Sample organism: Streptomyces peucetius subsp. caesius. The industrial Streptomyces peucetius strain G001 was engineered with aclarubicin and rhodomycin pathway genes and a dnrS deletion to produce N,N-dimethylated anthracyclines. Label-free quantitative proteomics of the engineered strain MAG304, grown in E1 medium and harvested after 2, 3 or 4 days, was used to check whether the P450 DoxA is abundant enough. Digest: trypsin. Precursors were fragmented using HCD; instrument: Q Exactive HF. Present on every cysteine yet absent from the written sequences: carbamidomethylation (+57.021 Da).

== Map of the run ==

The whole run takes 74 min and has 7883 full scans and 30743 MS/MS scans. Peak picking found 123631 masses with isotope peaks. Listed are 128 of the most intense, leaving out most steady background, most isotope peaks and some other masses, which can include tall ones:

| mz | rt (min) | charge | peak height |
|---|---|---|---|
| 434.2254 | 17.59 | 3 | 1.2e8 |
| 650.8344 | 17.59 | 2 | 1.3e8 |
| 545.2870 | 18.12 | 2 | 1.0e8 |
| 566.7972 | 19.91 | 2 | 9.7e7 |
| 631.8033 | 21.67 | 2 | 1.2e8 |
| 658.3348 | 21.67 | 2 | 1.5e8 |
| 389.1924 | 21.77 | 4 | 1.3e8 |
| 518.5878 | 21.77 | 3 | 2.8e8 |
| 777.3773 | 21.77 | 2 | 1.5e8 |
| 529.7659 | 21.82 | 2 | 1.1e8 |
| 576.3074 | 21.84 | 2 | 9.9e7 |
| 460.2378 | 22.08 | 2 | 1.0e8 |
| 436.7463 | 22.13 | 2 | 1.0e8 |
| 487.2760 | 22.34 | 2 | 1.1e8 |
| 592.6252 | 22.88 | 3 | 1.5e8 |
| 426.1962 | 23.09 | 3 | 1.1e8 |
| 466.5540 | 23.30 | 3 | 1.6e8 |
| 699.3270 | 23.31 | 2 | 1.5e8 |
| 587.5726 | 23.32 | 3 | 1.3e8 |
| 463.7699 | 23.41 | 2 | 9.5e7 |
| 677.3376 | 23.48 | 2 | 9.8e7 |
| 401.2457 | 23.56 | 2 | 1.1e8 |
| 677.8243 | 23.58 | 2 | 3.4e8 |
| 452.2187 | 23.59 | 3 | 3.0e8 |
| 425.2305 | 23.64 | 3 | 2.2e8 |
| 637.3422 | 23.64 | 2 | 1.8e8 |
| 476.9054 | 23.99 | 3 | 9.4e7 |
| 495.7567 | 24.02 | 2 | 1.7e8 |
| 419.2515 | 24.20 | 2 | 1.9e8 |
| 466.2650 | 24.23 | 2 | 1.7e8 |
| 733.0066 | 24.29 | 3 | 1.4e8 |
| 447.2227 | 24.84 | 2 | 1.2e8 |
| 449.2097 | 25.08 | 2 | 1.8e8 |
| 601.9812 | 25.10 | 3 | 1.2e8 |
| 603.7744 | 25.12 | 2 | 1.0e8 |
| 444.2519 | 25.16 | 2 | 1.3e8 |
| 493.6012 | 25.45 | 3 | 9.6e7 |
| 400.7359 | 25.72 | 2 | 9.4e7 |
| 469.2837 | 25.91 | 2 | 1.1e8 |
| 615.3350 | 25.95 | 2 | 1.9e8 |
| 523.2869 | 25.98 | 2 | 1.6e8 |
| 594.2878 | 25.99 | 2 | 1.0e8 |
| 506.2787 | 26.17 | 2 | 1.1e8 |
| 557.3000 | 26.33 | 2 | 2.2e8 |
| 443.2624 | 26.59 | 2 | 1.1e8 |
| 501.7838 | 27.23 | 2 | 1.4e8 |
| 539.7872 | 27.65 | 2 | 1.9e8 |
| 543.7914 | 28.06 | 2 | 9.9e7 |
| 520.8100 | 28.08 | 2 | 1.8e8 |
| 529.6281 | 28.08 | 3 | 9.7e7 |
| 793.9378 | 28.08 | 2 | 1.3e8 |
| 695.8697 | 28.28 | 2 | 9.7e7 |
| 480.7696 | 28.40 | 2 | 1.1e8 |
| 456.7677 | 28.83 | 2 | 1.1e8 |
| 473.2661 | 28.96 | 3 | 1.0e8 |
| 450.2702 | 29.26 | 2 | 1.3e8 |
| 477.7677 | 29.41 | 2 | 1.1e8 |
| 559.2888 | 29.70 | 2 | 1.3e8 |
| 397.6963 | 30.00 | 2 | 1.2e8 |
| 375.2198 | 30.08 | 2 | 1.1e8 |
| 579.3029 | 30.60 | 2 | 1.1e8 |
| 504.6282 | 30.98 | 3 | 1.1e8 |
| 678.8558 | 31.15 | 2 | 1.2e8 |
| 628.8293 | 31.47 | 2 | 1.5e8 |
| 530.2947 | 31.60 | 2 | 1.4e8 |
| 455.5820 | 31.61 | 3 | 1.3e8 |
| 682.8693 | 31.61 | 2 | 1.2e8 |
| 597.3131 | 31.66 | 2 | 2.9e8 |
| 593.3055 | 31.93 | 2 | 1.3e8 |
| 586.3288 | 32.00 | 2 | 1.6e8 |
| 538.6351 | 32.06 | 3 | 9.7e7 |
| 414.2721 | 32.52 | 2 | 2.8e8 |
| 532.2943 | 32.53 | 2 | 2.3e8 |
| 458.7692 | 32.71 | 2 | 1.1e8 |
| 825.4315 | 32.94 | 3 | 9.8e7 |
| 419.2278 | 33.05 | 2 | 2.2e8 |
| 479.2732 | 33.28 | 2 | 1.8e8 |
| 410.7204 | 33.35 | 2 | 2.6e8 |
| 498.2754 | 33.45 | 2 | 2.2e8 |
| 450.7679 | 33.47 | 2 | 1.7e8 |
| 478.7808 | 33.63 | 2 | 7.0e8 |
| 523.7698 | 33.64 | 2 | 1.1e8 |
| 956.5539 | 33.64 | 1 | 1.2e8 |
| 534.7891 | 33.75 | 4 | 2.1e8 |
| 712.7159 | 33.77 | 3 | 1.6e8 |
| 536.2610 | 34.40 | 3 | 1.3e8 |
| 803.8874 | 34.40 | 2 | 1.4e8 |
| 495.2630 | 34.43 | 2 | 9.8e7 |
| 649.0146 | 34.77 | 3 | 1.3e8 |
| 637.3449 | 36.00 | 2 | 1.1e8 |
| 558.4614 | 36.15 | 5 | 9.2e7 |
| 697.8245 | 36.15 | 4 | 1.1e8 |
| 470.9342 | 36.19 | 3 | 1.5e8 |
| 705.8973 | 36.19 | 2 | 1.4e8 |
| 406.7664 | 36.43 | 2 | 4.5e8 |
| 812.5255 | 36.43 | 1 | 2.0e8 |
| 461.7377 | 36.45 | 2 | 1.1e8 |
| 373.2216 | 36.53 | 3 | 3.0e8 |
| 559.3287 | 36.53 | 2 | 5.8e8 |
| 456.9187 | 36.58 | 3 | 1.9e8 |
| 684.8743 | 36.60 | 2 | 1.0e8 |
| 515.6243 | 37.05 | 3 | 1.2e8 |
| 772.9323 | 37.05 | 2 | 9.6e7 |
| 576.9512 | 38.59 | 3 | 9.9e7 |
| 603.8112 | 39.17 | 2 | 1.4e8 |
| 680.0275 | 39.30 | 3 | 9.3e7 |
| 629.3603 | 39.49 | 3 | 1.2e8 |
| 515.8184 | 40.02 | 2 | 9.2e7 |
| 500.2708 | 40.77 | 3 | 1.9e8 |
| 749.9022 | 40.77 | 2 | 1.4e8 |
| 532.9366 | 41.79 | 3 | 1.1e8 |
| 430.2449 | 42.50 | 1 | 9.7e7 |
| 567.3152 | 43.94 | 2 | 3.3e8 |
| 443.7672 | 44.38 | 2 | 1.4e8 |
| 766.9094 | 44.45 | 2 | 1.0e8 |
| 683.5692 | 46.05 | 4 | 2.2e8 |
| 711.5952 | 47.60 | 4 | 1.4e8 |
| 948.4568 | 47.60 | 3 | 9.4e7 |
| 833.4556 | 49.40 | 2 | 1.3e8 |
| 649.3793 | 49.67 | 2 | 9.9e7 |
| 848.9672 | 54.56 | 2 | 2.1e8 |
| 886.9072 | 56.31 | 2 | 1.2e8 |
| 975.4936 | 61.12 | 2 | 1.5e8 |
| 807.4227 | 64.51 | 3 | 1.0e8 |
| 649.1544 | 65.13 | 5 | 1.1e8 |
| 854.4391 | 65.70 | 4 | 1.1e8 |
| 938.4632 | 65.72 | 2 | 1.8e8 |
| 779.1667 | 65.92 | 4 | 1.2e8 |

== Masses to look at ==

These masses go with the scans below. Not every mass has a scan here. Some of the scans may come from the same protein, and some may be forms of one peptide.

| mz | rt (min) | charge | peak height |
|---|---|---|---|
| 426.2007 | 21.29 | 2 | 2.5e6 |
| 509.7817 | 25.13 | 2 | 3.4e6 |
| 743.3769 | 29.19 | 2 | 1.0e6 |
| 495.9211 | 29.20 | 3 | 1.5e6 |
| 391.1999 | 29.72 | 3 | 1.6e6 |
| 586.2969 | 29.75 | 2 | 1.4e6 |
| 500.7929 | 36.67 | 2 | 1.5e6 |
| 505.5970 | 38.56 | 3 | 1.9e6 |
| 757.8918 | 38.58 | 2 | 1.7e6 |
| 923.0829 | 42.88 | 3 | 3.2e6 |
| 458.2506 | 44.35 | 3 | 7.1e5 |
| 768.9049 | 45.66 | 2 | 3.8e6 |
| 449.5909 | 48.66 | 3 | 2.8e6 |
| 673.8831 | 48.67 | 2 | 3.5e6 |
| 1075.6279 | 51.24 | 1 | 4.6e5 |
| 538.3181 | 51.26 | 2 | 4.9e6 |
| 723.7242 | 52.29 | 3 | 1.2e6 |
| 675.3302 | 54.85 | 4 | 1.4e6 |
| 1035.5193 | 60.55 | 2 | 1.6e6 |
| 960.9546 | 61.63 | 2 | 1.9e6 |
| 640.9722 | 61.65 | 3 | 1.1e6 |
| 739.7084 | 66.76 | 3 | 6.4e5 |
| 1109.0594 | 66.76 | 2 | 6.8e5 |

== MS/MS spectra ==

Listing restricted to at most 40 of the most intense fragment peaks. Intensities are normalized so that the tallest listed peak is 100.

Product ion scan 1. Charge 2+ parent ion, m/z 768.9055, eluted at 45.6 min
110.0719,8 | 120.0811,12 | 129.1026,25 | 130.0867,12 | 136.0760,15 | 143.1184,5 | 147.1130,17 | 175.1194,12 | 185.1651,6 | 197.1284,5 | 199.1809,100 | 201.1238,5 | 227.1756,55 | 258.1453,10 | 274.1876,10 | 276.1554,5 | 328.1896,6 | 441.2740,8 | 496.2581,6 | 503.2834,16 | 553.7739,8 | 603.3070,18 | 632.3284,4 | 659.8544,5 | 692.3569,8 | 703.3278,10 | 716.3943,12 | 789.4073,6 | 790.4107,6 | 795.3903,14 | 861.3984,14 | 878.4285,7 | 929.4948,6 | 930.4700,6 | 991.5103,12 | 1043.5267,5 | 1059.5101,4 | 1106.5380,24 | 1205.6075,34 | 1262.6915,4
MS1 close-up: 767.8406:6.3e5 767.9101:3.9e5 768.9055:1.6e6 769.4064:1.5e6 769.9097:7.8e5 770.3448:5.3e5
Explained peaks: no ion series assigned
Proposed peptide: none found

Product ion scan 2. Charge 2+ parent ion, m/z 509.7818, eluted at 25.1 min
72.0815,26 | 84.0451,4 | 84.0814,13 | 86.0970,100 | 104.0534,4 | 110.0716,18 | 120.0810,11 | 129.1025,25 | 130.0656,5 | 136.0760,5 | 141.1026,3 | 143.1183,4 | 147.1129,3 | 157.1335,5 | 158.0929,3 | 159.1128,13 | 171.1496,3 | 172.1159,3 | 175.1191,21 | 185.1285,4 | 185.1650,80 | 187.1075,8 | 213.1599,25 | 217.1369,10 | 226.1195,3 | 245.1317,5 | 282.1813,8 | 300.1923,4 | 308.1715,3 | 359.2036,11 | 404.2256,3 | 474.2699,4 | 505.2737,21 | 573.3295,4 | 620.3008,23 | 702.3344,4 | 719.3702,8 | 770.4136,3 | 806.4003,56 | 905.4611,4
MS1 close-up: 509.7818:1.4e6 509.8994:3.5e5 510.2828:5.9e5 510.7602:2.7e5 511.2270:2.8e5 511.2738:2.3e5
Explained peaks:
175.1191,y1
404.2256,y4
505.2737,y5
620.3008,y6
719.3702,y7
806.4003,y8
905.4611,y9
213.1599,b2
300.1923,b3
158.0929,y1-NH3
282.1813,b3-H2O
185.1650,a2
159.1128,VS-CO internal
187.1075,VS internal
72.0815,Imm-V
86.0970,Imm-L/I
Proposed peptide: IVSVDTSAAR
Certainty: 99%

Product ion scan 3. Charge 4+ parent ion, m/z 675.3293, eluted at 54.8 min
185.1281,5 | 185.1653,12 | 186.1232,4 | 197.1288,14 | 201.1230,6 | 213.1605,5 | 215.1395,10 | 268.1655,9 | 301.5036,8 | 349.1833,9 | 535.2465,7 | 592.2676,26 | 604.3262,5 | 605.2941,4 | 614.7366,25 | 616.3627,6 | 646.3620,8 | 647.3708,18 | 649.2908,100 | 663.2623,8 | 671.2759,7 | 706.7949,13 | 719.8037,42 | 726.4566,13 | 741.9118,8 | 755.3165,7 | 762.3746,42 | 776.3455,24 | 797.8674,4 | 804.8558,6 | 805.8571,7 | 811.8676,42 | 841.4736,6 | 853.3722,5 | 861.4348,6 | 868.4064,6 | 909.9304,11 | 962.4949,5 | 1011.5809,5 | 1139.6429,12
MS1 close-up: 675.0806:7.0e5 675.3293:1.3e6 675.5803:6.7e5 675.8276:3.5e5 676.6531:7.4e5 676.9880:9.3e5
Explained peaks:
349.1833,y3
535.2465,y5
592.2676,y6
649.2908,y7
762.3746,y8
861.4348,y9
962.4949,y10
719.8037,b13^2
776.3455,b14^2
811.8676,b15^2
868.4064,b16^2
909.9304,b17-H2O^2
185.1281,LA internal
185.1653,VL-CO internal
197.1288,LT-H2O internal
201.1230,TV internal
213.1605,VL internal
215.1395,LT internal
Proposed peptide: LPHDGTRECDAADLALTVLGGGESSR with an M+1 precursor
Certainty: 90%
Source protein: Insulinase family protein (OGH68_27895, A0ABY6ID21)

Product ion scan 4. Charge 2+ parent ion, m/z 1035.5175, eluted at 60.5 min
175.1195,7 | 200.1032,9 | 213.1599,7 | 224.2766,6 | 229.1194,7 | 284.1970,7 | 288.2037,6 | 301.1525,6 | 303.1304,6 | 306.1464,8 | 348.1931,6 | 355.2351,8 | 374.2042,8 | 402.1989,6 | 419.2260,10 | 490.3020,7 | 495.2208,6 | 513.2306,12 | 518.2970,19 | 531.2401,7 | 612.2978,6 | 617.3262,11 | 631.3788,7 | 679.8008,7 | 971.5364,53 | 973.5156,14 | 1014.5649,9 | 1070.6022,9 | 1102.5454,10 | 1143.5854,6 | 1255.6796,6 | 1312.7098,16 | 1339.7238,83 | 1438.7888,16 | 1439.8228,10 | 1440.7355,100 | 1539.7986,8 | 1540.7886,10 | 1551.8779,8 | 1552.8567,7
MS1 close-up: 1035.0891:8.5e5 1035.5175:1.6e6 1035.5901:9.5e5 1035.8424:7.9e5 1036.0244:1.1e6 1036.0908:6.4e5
Explained peaks:
175.1195,y1
617.3262,y5
1102.5454,y10
1440.7355,y13
1539.7986,y14
303.1304,b4
402.1989,b5
531.2401,b6
513.2306,b6-H2O
612.2978,b7-H2O
374.2042,a5
301.1525,SGGV internal
Proposed peptide: TSGGVEVPQIEAAVDEELAR
Certainty: 90%
Source protein: Insulinase family protein (OGH68_27895, A0ABY6ID21)
Likely also present: VLAAYIVPVEGTAPTVAELR, 2+, precursor 1035.09. Ions: b2 213.1599, b3 284.1970, y2 288.2037, b4 355.2351, b5 518.2970, b6 631.3788, y10 1014.5649, y13 1339.7238, y14 1438.7888, y15 1551.8779

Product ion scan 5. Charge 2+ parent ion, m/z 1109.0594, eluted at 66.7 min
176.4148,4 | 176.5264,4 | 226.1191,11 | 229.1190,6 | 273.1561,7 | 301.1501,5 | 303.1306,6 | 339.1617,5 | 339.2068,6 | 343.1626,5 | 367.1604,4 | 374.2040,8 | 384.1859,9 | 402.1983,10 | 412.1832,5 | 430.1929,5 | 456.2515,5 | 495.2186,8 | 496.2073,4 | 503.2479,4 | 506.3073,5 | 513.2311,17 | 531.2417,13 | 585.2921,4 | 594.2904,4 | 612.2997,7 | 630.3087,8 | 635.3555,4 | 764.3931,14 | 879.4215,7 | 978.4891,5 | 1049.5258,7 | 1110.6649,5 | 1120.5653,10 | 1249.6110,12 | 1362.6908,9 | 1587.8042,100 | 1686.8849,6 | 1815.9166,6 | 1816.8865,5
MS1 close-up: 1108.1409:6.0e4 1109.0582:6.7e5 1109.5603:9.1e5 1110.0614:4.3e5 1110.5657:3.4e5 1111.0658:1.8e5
Against scan 4, the neutral mass is about 147.08 Da heavier. The peaks in common include scan 4's b4, b5 and b6. Moved by the same mass: that scan's y5 to 764.3931 (y6 here), y10 to 1249.6110 (y11 here), y13 to 1587.8042 (y14 here), y14 to 1686.8849 (y15 here).
Explained peaks:
506.3073,y4
635.3555,y5
764.3931,y6
879.4215,y7
978.4891,y8
1049.5258,y9
1120.5653,y10
1249.6110,y11
1362.6908,y12
1587.8042,y14
1686.8849,y15
1815.9166,y16
303.1306,b4
402.1983,b5
531.2417,b6
630.3087,b7
384.1859,b5-H2O
513.2311,b6-H2O
612.2997,b7-H2O
374.2040,a5
503.2479,a6
226.1191,PQ internal
229.1190,VE internal
301.1501,SGGV internal
343.1626,GGVE internal
Proposed peptide: TSGGVEVPQIEAAVDEELARF
Certainty: 99%
Source protein: Insulinase family protein (OGH68_27895, A0ABY6ID21)

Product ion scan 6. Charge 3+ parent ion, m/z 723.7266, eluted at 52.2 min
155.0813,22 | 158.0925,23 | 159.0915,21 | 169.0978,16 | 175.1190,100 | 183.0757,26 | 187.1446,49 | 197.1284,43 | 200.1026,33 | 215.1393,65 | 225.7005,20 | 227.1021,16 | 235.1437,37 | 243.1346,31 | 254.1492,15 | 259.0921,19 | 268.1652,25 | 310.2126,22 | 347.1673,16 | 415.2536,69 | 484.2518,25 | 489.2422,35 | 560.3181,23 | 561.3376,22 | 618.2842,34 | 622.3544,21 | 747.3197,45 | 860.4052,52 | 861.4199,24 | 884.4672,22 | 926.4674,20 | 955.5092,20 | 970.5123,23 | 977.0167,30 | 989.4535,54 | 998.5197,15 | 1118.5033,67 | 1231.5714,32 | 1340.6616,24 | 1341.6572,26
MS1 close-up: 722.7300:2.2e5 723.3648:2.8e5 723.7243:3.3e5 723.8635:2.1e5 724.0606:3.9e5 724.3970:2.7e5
Explained peaks:
175.1190,y1
560.3181,y6
415.2536,y8^2
622.3544,y11^2
200.1026,b2
926.4674,b8
1340.6616,b11
884.4672,b15^2
158.0925,y1-NH3
977.0167,y17-NH3^2
183.0757,b2-NH3
159.0915,Imm-W
1341.6572,b11 M+1
Proposed peptide: AQAQLEREWLDRLGTVAGR
Certainty: 90%
Source protein: Insulinase family protein (OGH68_27895, A0ABY6ID21)

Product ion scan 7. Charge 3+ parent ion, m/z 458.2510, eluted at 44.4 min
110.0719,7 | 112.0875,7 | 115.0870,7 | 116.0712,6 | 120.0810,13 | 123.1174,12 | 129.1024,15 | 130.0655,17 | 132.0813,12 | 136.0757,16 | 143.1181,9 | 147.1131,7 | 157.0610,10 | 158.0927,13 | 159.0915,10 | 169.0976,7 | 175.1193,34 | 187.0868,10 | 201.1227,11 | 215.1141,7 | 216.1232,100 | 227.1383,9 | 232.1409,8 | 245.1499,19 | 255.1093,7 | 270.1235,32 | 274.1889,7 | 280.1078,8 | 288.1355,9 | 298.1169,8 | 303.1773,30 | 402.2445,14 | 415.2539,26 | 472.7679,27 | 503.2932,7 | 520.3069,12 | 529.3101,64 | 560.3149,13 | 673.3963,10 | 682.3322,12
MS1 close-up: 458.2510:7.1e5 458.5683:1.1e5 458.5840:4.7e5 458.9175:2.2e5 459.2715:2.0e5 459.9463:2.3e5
Relative to scan 6, this peptide measures about 796.43 Da lighter. Recurring here: scan 6's y1, y6 and y8^2.
Explained peaks:
175.1193,y1
232.1409,y2
303.1773,y3
402.2445,y4
503.2932,y5
560.3149,y6
673.3963,y7
415.2539,y8^2
472.7679,y9^2
529.3101,y10^2
158.0927,y1-NH3
215.1141,y2-NH3
520.3069,y10-H2O^2
298.1169,b2-H2O
682.3322,b5-H2O
288.1355,a2
201.1227,TV internal
112.0875,Imm-R-NH3
159.0915,Imm-W
Proposed peptide: EWLDRLGTVAGR
Certainty: 99%
Source protein: Insulinase family protein (OGH68_27895, A0ABY6ID21)

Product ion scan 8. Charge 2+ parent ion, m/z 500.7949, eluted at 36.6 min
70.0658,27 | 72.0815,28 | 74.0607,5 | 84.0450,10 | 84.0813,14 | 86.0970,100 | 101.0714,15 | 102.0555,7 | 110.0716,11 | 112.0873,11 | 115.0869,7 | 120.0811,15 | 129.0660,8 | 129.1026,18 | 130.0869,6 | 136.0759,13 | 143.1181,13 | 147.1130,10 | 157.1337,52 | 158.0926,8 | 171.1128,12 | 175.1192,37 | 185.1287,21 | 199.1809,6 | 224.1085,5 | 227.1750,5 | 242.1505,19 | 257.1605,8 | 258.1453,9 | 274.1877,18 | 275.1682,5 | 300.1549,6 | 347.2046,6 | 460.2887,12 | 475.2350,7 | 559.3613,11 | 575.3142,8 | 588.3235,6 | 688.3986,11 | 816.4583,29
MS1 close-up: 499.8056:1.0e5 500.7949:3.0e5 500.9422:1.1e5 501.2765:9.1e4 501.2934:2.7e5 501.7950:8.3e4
Explained peaks:
175.1192,y1
347.2046,y3
460.2887,y4
559.3613,y5
688.3986,y6
816.4583,y8
185.1287,b2
242.1505,b3
158.0926,y1-NH3
157.1337,a2
101.0714,GA-CO internal
129.0660,GA internal
143.1181,LG-CO internal
171.1128,LG internal
300.1549,AEV internal
72.0815,Imm-V
74.0607,Imm-T
84.0450,Imm-E-H2O
86.0970,Imm-L/I
102.0555,Imm-E
112.0873,Imm-R-NH3
Proposed peptide: ALGAEVLATR
Certainty: 99%
Source protein: Molybdopterin molybdenumtransferase (OGH68_18900, A0ABY6I8K1)

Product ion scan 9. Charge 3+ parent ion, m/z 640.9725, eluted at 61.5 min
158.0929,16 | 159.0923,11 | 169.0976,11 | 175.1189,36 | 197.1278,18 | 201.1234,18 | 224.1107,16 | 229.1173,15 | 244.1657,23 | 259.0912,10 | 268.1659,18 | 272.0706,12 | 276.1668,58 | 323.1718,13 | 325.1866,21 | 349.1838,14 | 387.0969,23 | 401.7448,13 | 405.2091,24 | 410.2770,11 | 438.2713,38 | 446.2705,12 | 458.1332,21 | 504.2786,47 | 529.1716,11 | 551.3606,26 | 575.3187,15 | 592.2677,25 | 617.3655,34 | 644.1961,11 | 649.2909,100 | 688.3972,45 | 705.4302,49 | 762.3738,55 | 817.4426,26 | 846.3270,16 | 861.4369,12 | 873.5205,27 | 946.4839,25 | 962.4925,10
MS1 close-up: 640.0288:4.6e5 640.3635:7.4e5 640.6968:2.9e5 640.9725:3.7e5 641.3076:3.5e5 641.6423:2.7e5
Explained peaks:
175.1189,y1
349.1838,y3
592.2677,y6
649.2909,y7
762.3738,y8
861.4369,y9
962.4925,y10
846.3270,b8
158.0929,y1-NH3
272.0706,b2-H2O
387.0969,b3-H2O
458.1332,b4-H2O
529.1716,b5-H2O
644.1961,b6-H2O
Proposed peptide: ECDAADLALTVLGGGESSR
Certainty: 90%
Source protein: Insulinase family protein (OGH68_27895, A0ABY6ID21)

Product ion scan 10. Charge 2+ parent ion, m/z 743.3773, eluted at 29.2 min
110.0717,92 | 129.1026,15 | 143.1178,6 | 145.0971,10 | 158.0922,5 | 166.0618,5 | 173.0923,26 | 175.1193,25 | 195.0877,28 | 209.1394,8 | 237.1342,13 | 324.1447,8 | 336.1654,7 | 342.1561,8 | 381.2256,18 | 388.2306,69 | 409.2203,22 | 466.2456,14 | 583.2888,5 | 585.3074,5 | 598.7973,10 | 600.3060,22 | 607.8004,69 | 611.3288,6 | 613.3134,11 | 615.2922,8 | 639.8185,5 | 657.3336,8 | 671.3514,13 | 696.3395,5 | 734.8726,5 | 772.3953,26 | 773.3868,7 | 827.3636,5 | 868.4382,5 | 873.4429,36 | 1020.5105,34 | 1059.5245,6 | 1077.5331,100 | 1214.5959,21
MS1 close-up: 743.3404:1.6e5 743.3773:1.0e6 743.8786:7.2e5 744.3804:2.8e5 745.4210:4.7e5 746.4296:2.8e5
Explained peaks:
175.1193,y1
388.2306,y4
600.3060,y6
671.3514,y7
772.3953,y8
873.4429,y9
1020.5105,y10
1077.5331,y11
1214.5959,y12
607.8004,y12^2
657.3336,y13^2
173.0923,b2
409.2203,b4
466.2456,b5
613.3134,b6
158.0922,y1-NH3
583.2888,y6-NH3
1059.5245,y11-H2O
598.7973,y12-H2O^2
868.4382,b9-H2O
145.0971,a2
381.2256,a4
195.0877,HG internal
209.1394,VH-CO internal
237.1342,VH internal
342.1561,HGF internal
110.0717,Imm-H
Proposed peptide: TAVHGFTTAPDGGVR
Certainty: 99%

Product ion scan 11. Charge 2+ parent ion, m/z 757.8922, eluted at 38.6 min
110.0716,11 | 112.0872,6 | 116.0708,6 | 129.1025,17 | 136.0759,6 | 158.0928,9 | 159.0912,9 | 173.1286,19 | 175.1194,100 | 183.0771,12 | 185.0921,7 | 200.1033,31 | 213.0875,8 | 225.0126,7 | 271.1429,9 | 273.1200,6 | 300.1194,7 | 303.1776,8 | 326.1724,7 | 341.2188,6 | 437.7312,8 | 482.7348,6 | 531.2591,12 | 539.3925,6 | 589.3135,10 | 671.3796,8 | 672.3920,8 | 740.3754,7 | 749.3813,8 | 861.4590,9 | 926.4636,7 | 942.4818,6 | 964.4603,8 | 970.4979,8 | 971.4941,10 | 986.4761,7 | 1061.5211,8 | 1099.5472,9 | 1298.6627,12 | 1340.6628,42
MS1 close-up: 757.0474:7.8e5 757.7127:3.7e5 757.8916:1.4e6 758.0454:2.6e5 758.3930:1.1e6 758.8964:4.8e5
Relative to scan 6, the neutral mass is about 654.39 Da lighter. The peaks in common include scan 6's b2, b8, b11 and y1.
Explained peaks:
175.1194,y1
589.3135,y4
437.7312,y6^2
200.1033,b2
271.1429,b3
926.4636,b8
1340.6628,b11
158.0928,y1-NH3
273.1200,y2-NH3
986.4761,y7-NH3
1099.5472,y8-NH3
1298.6627,y10-NH3
183.0771,b2-NH3
749.3813,prec-NH3^2
112.0872,Imm-R-NH3
159.0912,Imm-W
Proposed peptide: AQAQLEREWLDR
Certainty: 90%
Source protein: Insulinase family protein (OGH68_27895, A0ABY6ID21)

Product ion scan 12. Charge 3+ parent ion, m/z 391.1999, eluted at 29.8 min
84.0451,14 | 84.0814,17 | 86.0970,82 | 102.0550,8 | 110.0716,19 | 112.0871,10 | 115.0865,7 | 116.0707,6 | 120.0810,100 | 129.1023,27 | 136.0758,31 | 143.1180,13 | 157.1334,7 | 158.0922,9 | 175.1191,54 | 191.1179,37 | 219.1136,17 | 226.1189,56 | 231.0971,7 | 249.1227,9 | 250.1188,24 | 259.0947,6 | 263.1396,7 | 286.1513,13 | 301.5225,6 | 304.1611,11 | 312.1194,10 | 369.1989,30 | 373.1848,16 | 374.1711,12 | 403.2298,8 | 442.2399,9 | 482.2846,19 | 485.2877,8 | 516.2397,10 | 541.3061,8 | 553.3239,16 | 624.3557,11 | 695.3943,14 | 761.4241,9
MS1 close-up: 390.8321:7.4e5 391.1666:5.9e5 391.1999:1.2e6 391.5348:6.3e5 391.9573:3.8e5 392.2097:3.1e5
Explained peaks:
175.1191,y1
369.1989,y3
482.2846,y4
553.3239,y5
624.3557,y6
695.3943,y7
219.1136,b2
158.0922,y1-NH3
191.1179,a2
231.0971,EE-CO internal
259.0947,EE internal
84.0451,Imm-E-H2O
86.0970,Imm-L/I
102.0550,Imm-E
110.0716,Imm-H
112.0871,Imm-R-NH3
120.0810,Imm-F
Proposed peptide: AFEEAAALGHR
Certainty: 99%

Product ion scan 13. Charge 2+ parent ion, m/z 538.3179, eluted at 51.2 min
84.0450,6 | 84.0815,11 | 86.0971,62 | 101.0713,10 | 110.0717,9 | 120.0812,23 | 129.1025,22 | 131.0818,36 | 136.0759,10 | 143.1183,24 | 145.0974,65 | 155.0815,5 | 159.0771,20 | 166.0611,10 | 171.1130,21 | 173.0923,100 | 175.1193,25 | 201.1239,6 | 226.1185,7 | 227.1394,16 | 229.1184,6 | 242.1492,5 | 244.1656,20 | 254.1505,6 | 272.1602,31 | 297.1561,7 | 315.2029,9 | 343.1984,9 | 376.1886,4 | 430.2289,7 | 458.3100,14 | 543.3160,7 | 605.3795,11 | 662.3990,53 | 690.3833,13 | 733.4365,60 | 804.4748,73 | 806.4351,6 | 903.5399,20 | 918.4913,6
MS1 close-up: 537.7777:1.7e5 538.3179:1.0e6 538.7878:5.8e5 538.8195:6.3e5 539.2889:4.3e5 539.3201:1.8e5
Explained peaks:
175.1193,y1
458.3100,y4
605.3795,y5
662.3990,y6
733.4365,y7
804.4748,y8
903.5399,y9
173.0923,b2
272.1602,b3
343.1984,b4
155.0815,b2-H2O
254.1505,b3-H2O
145.0974,a2
244.1656,a3
143.1183,AV-CO internal
171.1130,AV internal
242.1492,AVA internal
86.0971,Imm-L/I
120.0812,Imm-F
Proposed peptide: TAVAAGFGLLR
Certainty: 99%
Source protein: Insulinase family protein (OGH68_27895, A0ABY6ID21)
Likely also present: SALDFLDAPK, 2+, precursor 538.79. Ions: b2 159.0771, y3 315.2029, y4 430.2289, y5 543.3160, y6 690.3833, y8 918.4913

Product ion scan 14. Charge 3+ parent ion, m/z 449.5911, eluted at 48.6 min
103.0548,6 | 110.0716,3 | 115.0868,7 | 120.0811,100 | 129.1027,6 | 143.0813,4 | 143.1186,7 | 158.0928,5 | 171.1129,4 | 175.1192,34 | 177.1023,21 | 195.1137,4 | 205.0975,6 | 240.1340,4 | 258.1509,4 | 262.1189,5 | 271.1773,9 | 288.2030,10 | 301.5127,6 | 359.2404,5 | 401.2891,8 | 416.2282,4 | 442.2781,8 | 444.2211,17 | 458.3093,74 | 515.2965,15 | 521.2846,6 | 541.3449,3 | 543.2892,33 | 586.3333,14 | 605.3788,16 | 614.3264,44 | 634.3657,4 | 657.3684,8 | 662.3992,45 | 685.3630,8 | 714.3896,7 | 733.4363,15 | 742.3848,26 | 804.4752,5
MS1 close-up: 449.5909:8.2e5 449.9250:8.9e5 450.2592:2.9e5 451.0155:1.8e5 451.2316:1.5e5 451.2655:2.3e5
Compared with scan 13, the neutral mass is about 271.13 Da heavier. The peaks in common include that scan's y1, y4, y5, y6, y7 and y8. Moved by the same mass: that scan's b2 to 444.2211 (b4 here), b3 to 543.2892 (b5 here), b4 to 614.3264 (b6 here).
Explained peaks:
175.1192,y1
288.2030,y2
401.2891,y3
458.3093,y4
605.3788,y5
662.3992,y6
733.4363,y7
804.4752,y8
444.2211,b4
543.2892,b5
614.3264,b6
685.3630,b7
742.3848,b8
158.0928,y1-NH3
271.1773,y2-NH3
416.2282,a4
515.2965,a5
586.3333,a6
657.3684,a7
714.3896,a8
115.0868,AA-CO internal
143.0813,AA internal
143.1186,AV-CO internal
171.1129,AV internal
177.1023,GF-CO internal
205.0975,GF internal
262.1189,GFG internal
120.0811,Imm-F
Proposed peptide: DRTAVAAGFGLLR
Certainty: 99%
Source protein: Insulinase family protein (OGH68_27895, A0ABY6ID21)

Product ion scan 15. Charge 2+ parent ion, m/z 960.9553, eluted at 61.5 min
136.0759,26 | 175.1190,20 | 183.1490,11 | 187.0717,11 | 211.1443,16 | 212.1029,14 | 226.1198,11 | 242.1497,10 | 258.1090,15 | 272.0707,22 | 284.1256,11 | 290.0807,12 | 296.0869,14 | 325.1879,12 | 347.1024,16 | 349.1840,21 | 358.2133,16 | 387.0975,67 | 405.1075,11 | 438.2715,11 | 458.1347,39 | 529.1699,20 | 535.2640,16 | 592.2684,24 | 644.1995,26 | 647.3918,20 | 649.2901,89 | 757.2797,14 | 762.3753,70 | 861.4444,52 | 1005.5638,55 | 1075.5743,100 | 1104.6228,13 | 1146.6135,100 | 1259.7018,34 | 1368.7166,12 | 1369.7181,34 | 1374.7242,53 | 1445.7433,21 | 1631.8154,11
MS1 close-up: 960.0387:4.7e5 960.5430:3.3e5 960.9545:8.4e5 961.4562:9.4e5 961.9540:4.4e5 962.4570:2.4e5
Same neutral mass as scan 9, at another charge and at about the same time. The peaks in common include that scan's y1, y3, y6, y7, y8 and y9.
Explained peaks:
175.1190,y1
349.1840,y3
592.2684,y6
649.2901,y7
762.3753,y8
861.4444,y9
1075.5743,y11
1146.6135,y12
1259.7018,y13
1374.7242,y14
1631.8154,y17
290.0807,b2
405.1075,b3
272.0707,b2-H2O
387.0975,b3-H2O
458.1347,b4-H2O
529.1699,b5-H2O
644.1995,b6-H2O
757.2797,b7-H2O
187.0717,DA internal
258.1090,DAA internal
347.1024,CDA internal
Proposed peptide: ECDAADLALTVLGGGESSR
Certainty: 99%
Source protein: Insulinase family protein (OGH68_27895, A0ABY6ID21)

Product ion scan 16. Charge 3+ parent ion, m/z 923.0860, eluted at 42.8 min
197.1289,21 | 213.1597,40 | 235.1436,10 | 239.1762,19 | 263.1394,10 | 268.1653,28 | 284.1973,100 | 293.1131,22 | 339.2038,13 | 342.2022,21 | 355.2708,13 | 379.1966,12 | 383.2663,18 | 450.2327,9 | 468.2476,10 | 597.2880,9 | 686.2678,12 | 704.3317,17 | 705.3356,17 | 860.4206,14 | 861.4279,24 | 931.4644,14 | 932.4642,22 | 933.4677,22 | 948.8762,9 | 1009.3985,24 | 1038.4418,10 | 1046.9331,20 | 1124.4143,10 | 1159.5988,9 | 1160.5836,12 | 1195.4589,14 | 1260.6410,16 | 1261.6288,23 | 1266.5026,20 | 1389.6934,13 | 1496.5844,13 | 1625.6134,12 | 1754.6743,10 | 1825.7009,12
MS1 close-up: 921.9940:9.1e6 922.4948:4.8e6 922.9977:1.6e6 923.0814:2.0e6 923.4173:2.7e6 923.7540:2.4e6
Explained peaks:
686.2678,y6
1009.3985,y9
1124.4143,y10
1195.4589,y11
1266.5026,y12
1496.5844,y14
1625.6134,y15
1754.6743,y16
1825.7009,y17
948.8762,y18^2
1046.9331,y20^2
284.1973,b3
383.2663,b4
1038.4418,y20-NH3^2
355.2708,a4
268.1653,PVA internal
339.2038,PVAA internal
468.2476,PVAAE internal
597.2880,PVAAEE internal
Proposed peptide: AVLVYEPVAAEETEAADGHEHEGTDQ
Certainty: 99%
Source protein: Insulinase family protein (OGH68_27895, A0ABY6ID21)

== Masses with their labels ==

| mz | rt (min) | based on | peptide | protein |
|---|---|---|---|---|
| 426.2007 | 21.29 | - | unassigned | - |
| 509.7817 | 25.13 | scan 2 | IVSVDTSAAR | - |
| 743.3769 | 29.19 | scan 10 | TAVHGFTTAPDGGVR | - |
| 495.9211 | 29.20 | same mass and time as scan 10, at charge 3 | TAVHGFTTAPDGGVR | - |
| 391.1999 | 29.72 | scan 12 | AFEEAAALGHR | - |
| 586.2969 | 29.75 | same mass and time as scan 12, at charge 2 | AFEEAAALGHR | - |
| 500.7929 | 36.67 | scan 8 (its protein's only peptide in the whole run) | ALGAEVLATR | Molybdopterin molybdenumtransferase (A0ABY6I8K1) (rests on one peptide) |
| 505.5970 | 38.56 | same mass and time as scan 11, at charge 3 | AQAQLEREWLDR | Insulinase family protein (A0ABY6ID21) |
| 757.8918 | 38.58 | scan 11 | AQAQLEREWLDR | Insulinase family protein (A0ABY6ID21) |
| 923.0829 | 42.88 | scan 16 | AVLVYEPVAAEETEAADGHEHEGTDQ | Insulinase family protein (A0ABY6ID21) |
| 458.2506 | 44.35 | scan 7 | EWLDRLGTVAGR | Insulinase family protein (A0ABY6ID21) |
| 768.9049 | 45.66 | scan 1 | unassigned | - |
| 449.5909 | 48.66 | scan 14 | DRTAVAAGFGLLR | Insulinase family protein (A0ABY6ID21) |
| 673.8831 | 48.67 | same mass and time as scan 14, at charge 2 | DRTAVAAGFGLLR | Insulinase family protein (A0ABY6ID21) |
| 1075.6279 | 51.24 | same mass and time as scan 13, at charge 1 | TAVAAGFGLLR | Insulinase family protein (A0ABY6ID21) |
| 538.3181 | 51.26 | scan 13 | TAVAAGFGLLR | Insulinase family protein (A0ABY6ID21) |
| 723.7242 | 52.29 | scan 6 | AQAQLEREWLDRLGTVAGR | Insulinase family protein (A0ABY6ID21) |
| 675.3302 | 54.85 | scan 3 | LPHDGTRECDAADLALTVLGGGESSR with an M+1 precursor | Insulinase family protein (A0ABY6ID21) |
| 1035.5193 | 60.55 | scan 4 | TSGGVEVPQIEAAVDEELAR | Insulinase family protein (A0ABY6ID21) |
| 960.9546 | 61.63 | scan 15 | ECDAADLALTVLGGGESSR | Insulinase family protein (A0ABY6ID21) |
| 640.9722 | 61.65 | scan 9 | ECDAADLALTVLGGGESSR | Insulinase family protein (A0ABY6ID21) |
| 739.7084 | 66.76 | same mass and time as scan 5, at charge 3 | TSGGVEVPQIEAAVDEELARF | Insulinase family protein (A0ABY6ID21) |
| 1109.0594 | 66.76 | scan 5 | TSGGVEVPQIEAAVDEELARF | Insulinase family protein (A0ABY6ID21) |

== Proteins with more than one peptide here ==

- Scans 3, 4, 5, 6, 7, 9, 11, 13, 14, 15 and 16: 10 peptides of Insulinase family protein (OGH68_27895, A0ABY6ID21). These scans cover residues 267-292, 301-313, 327-347, 360-378 and 424-449 of its 449 residues.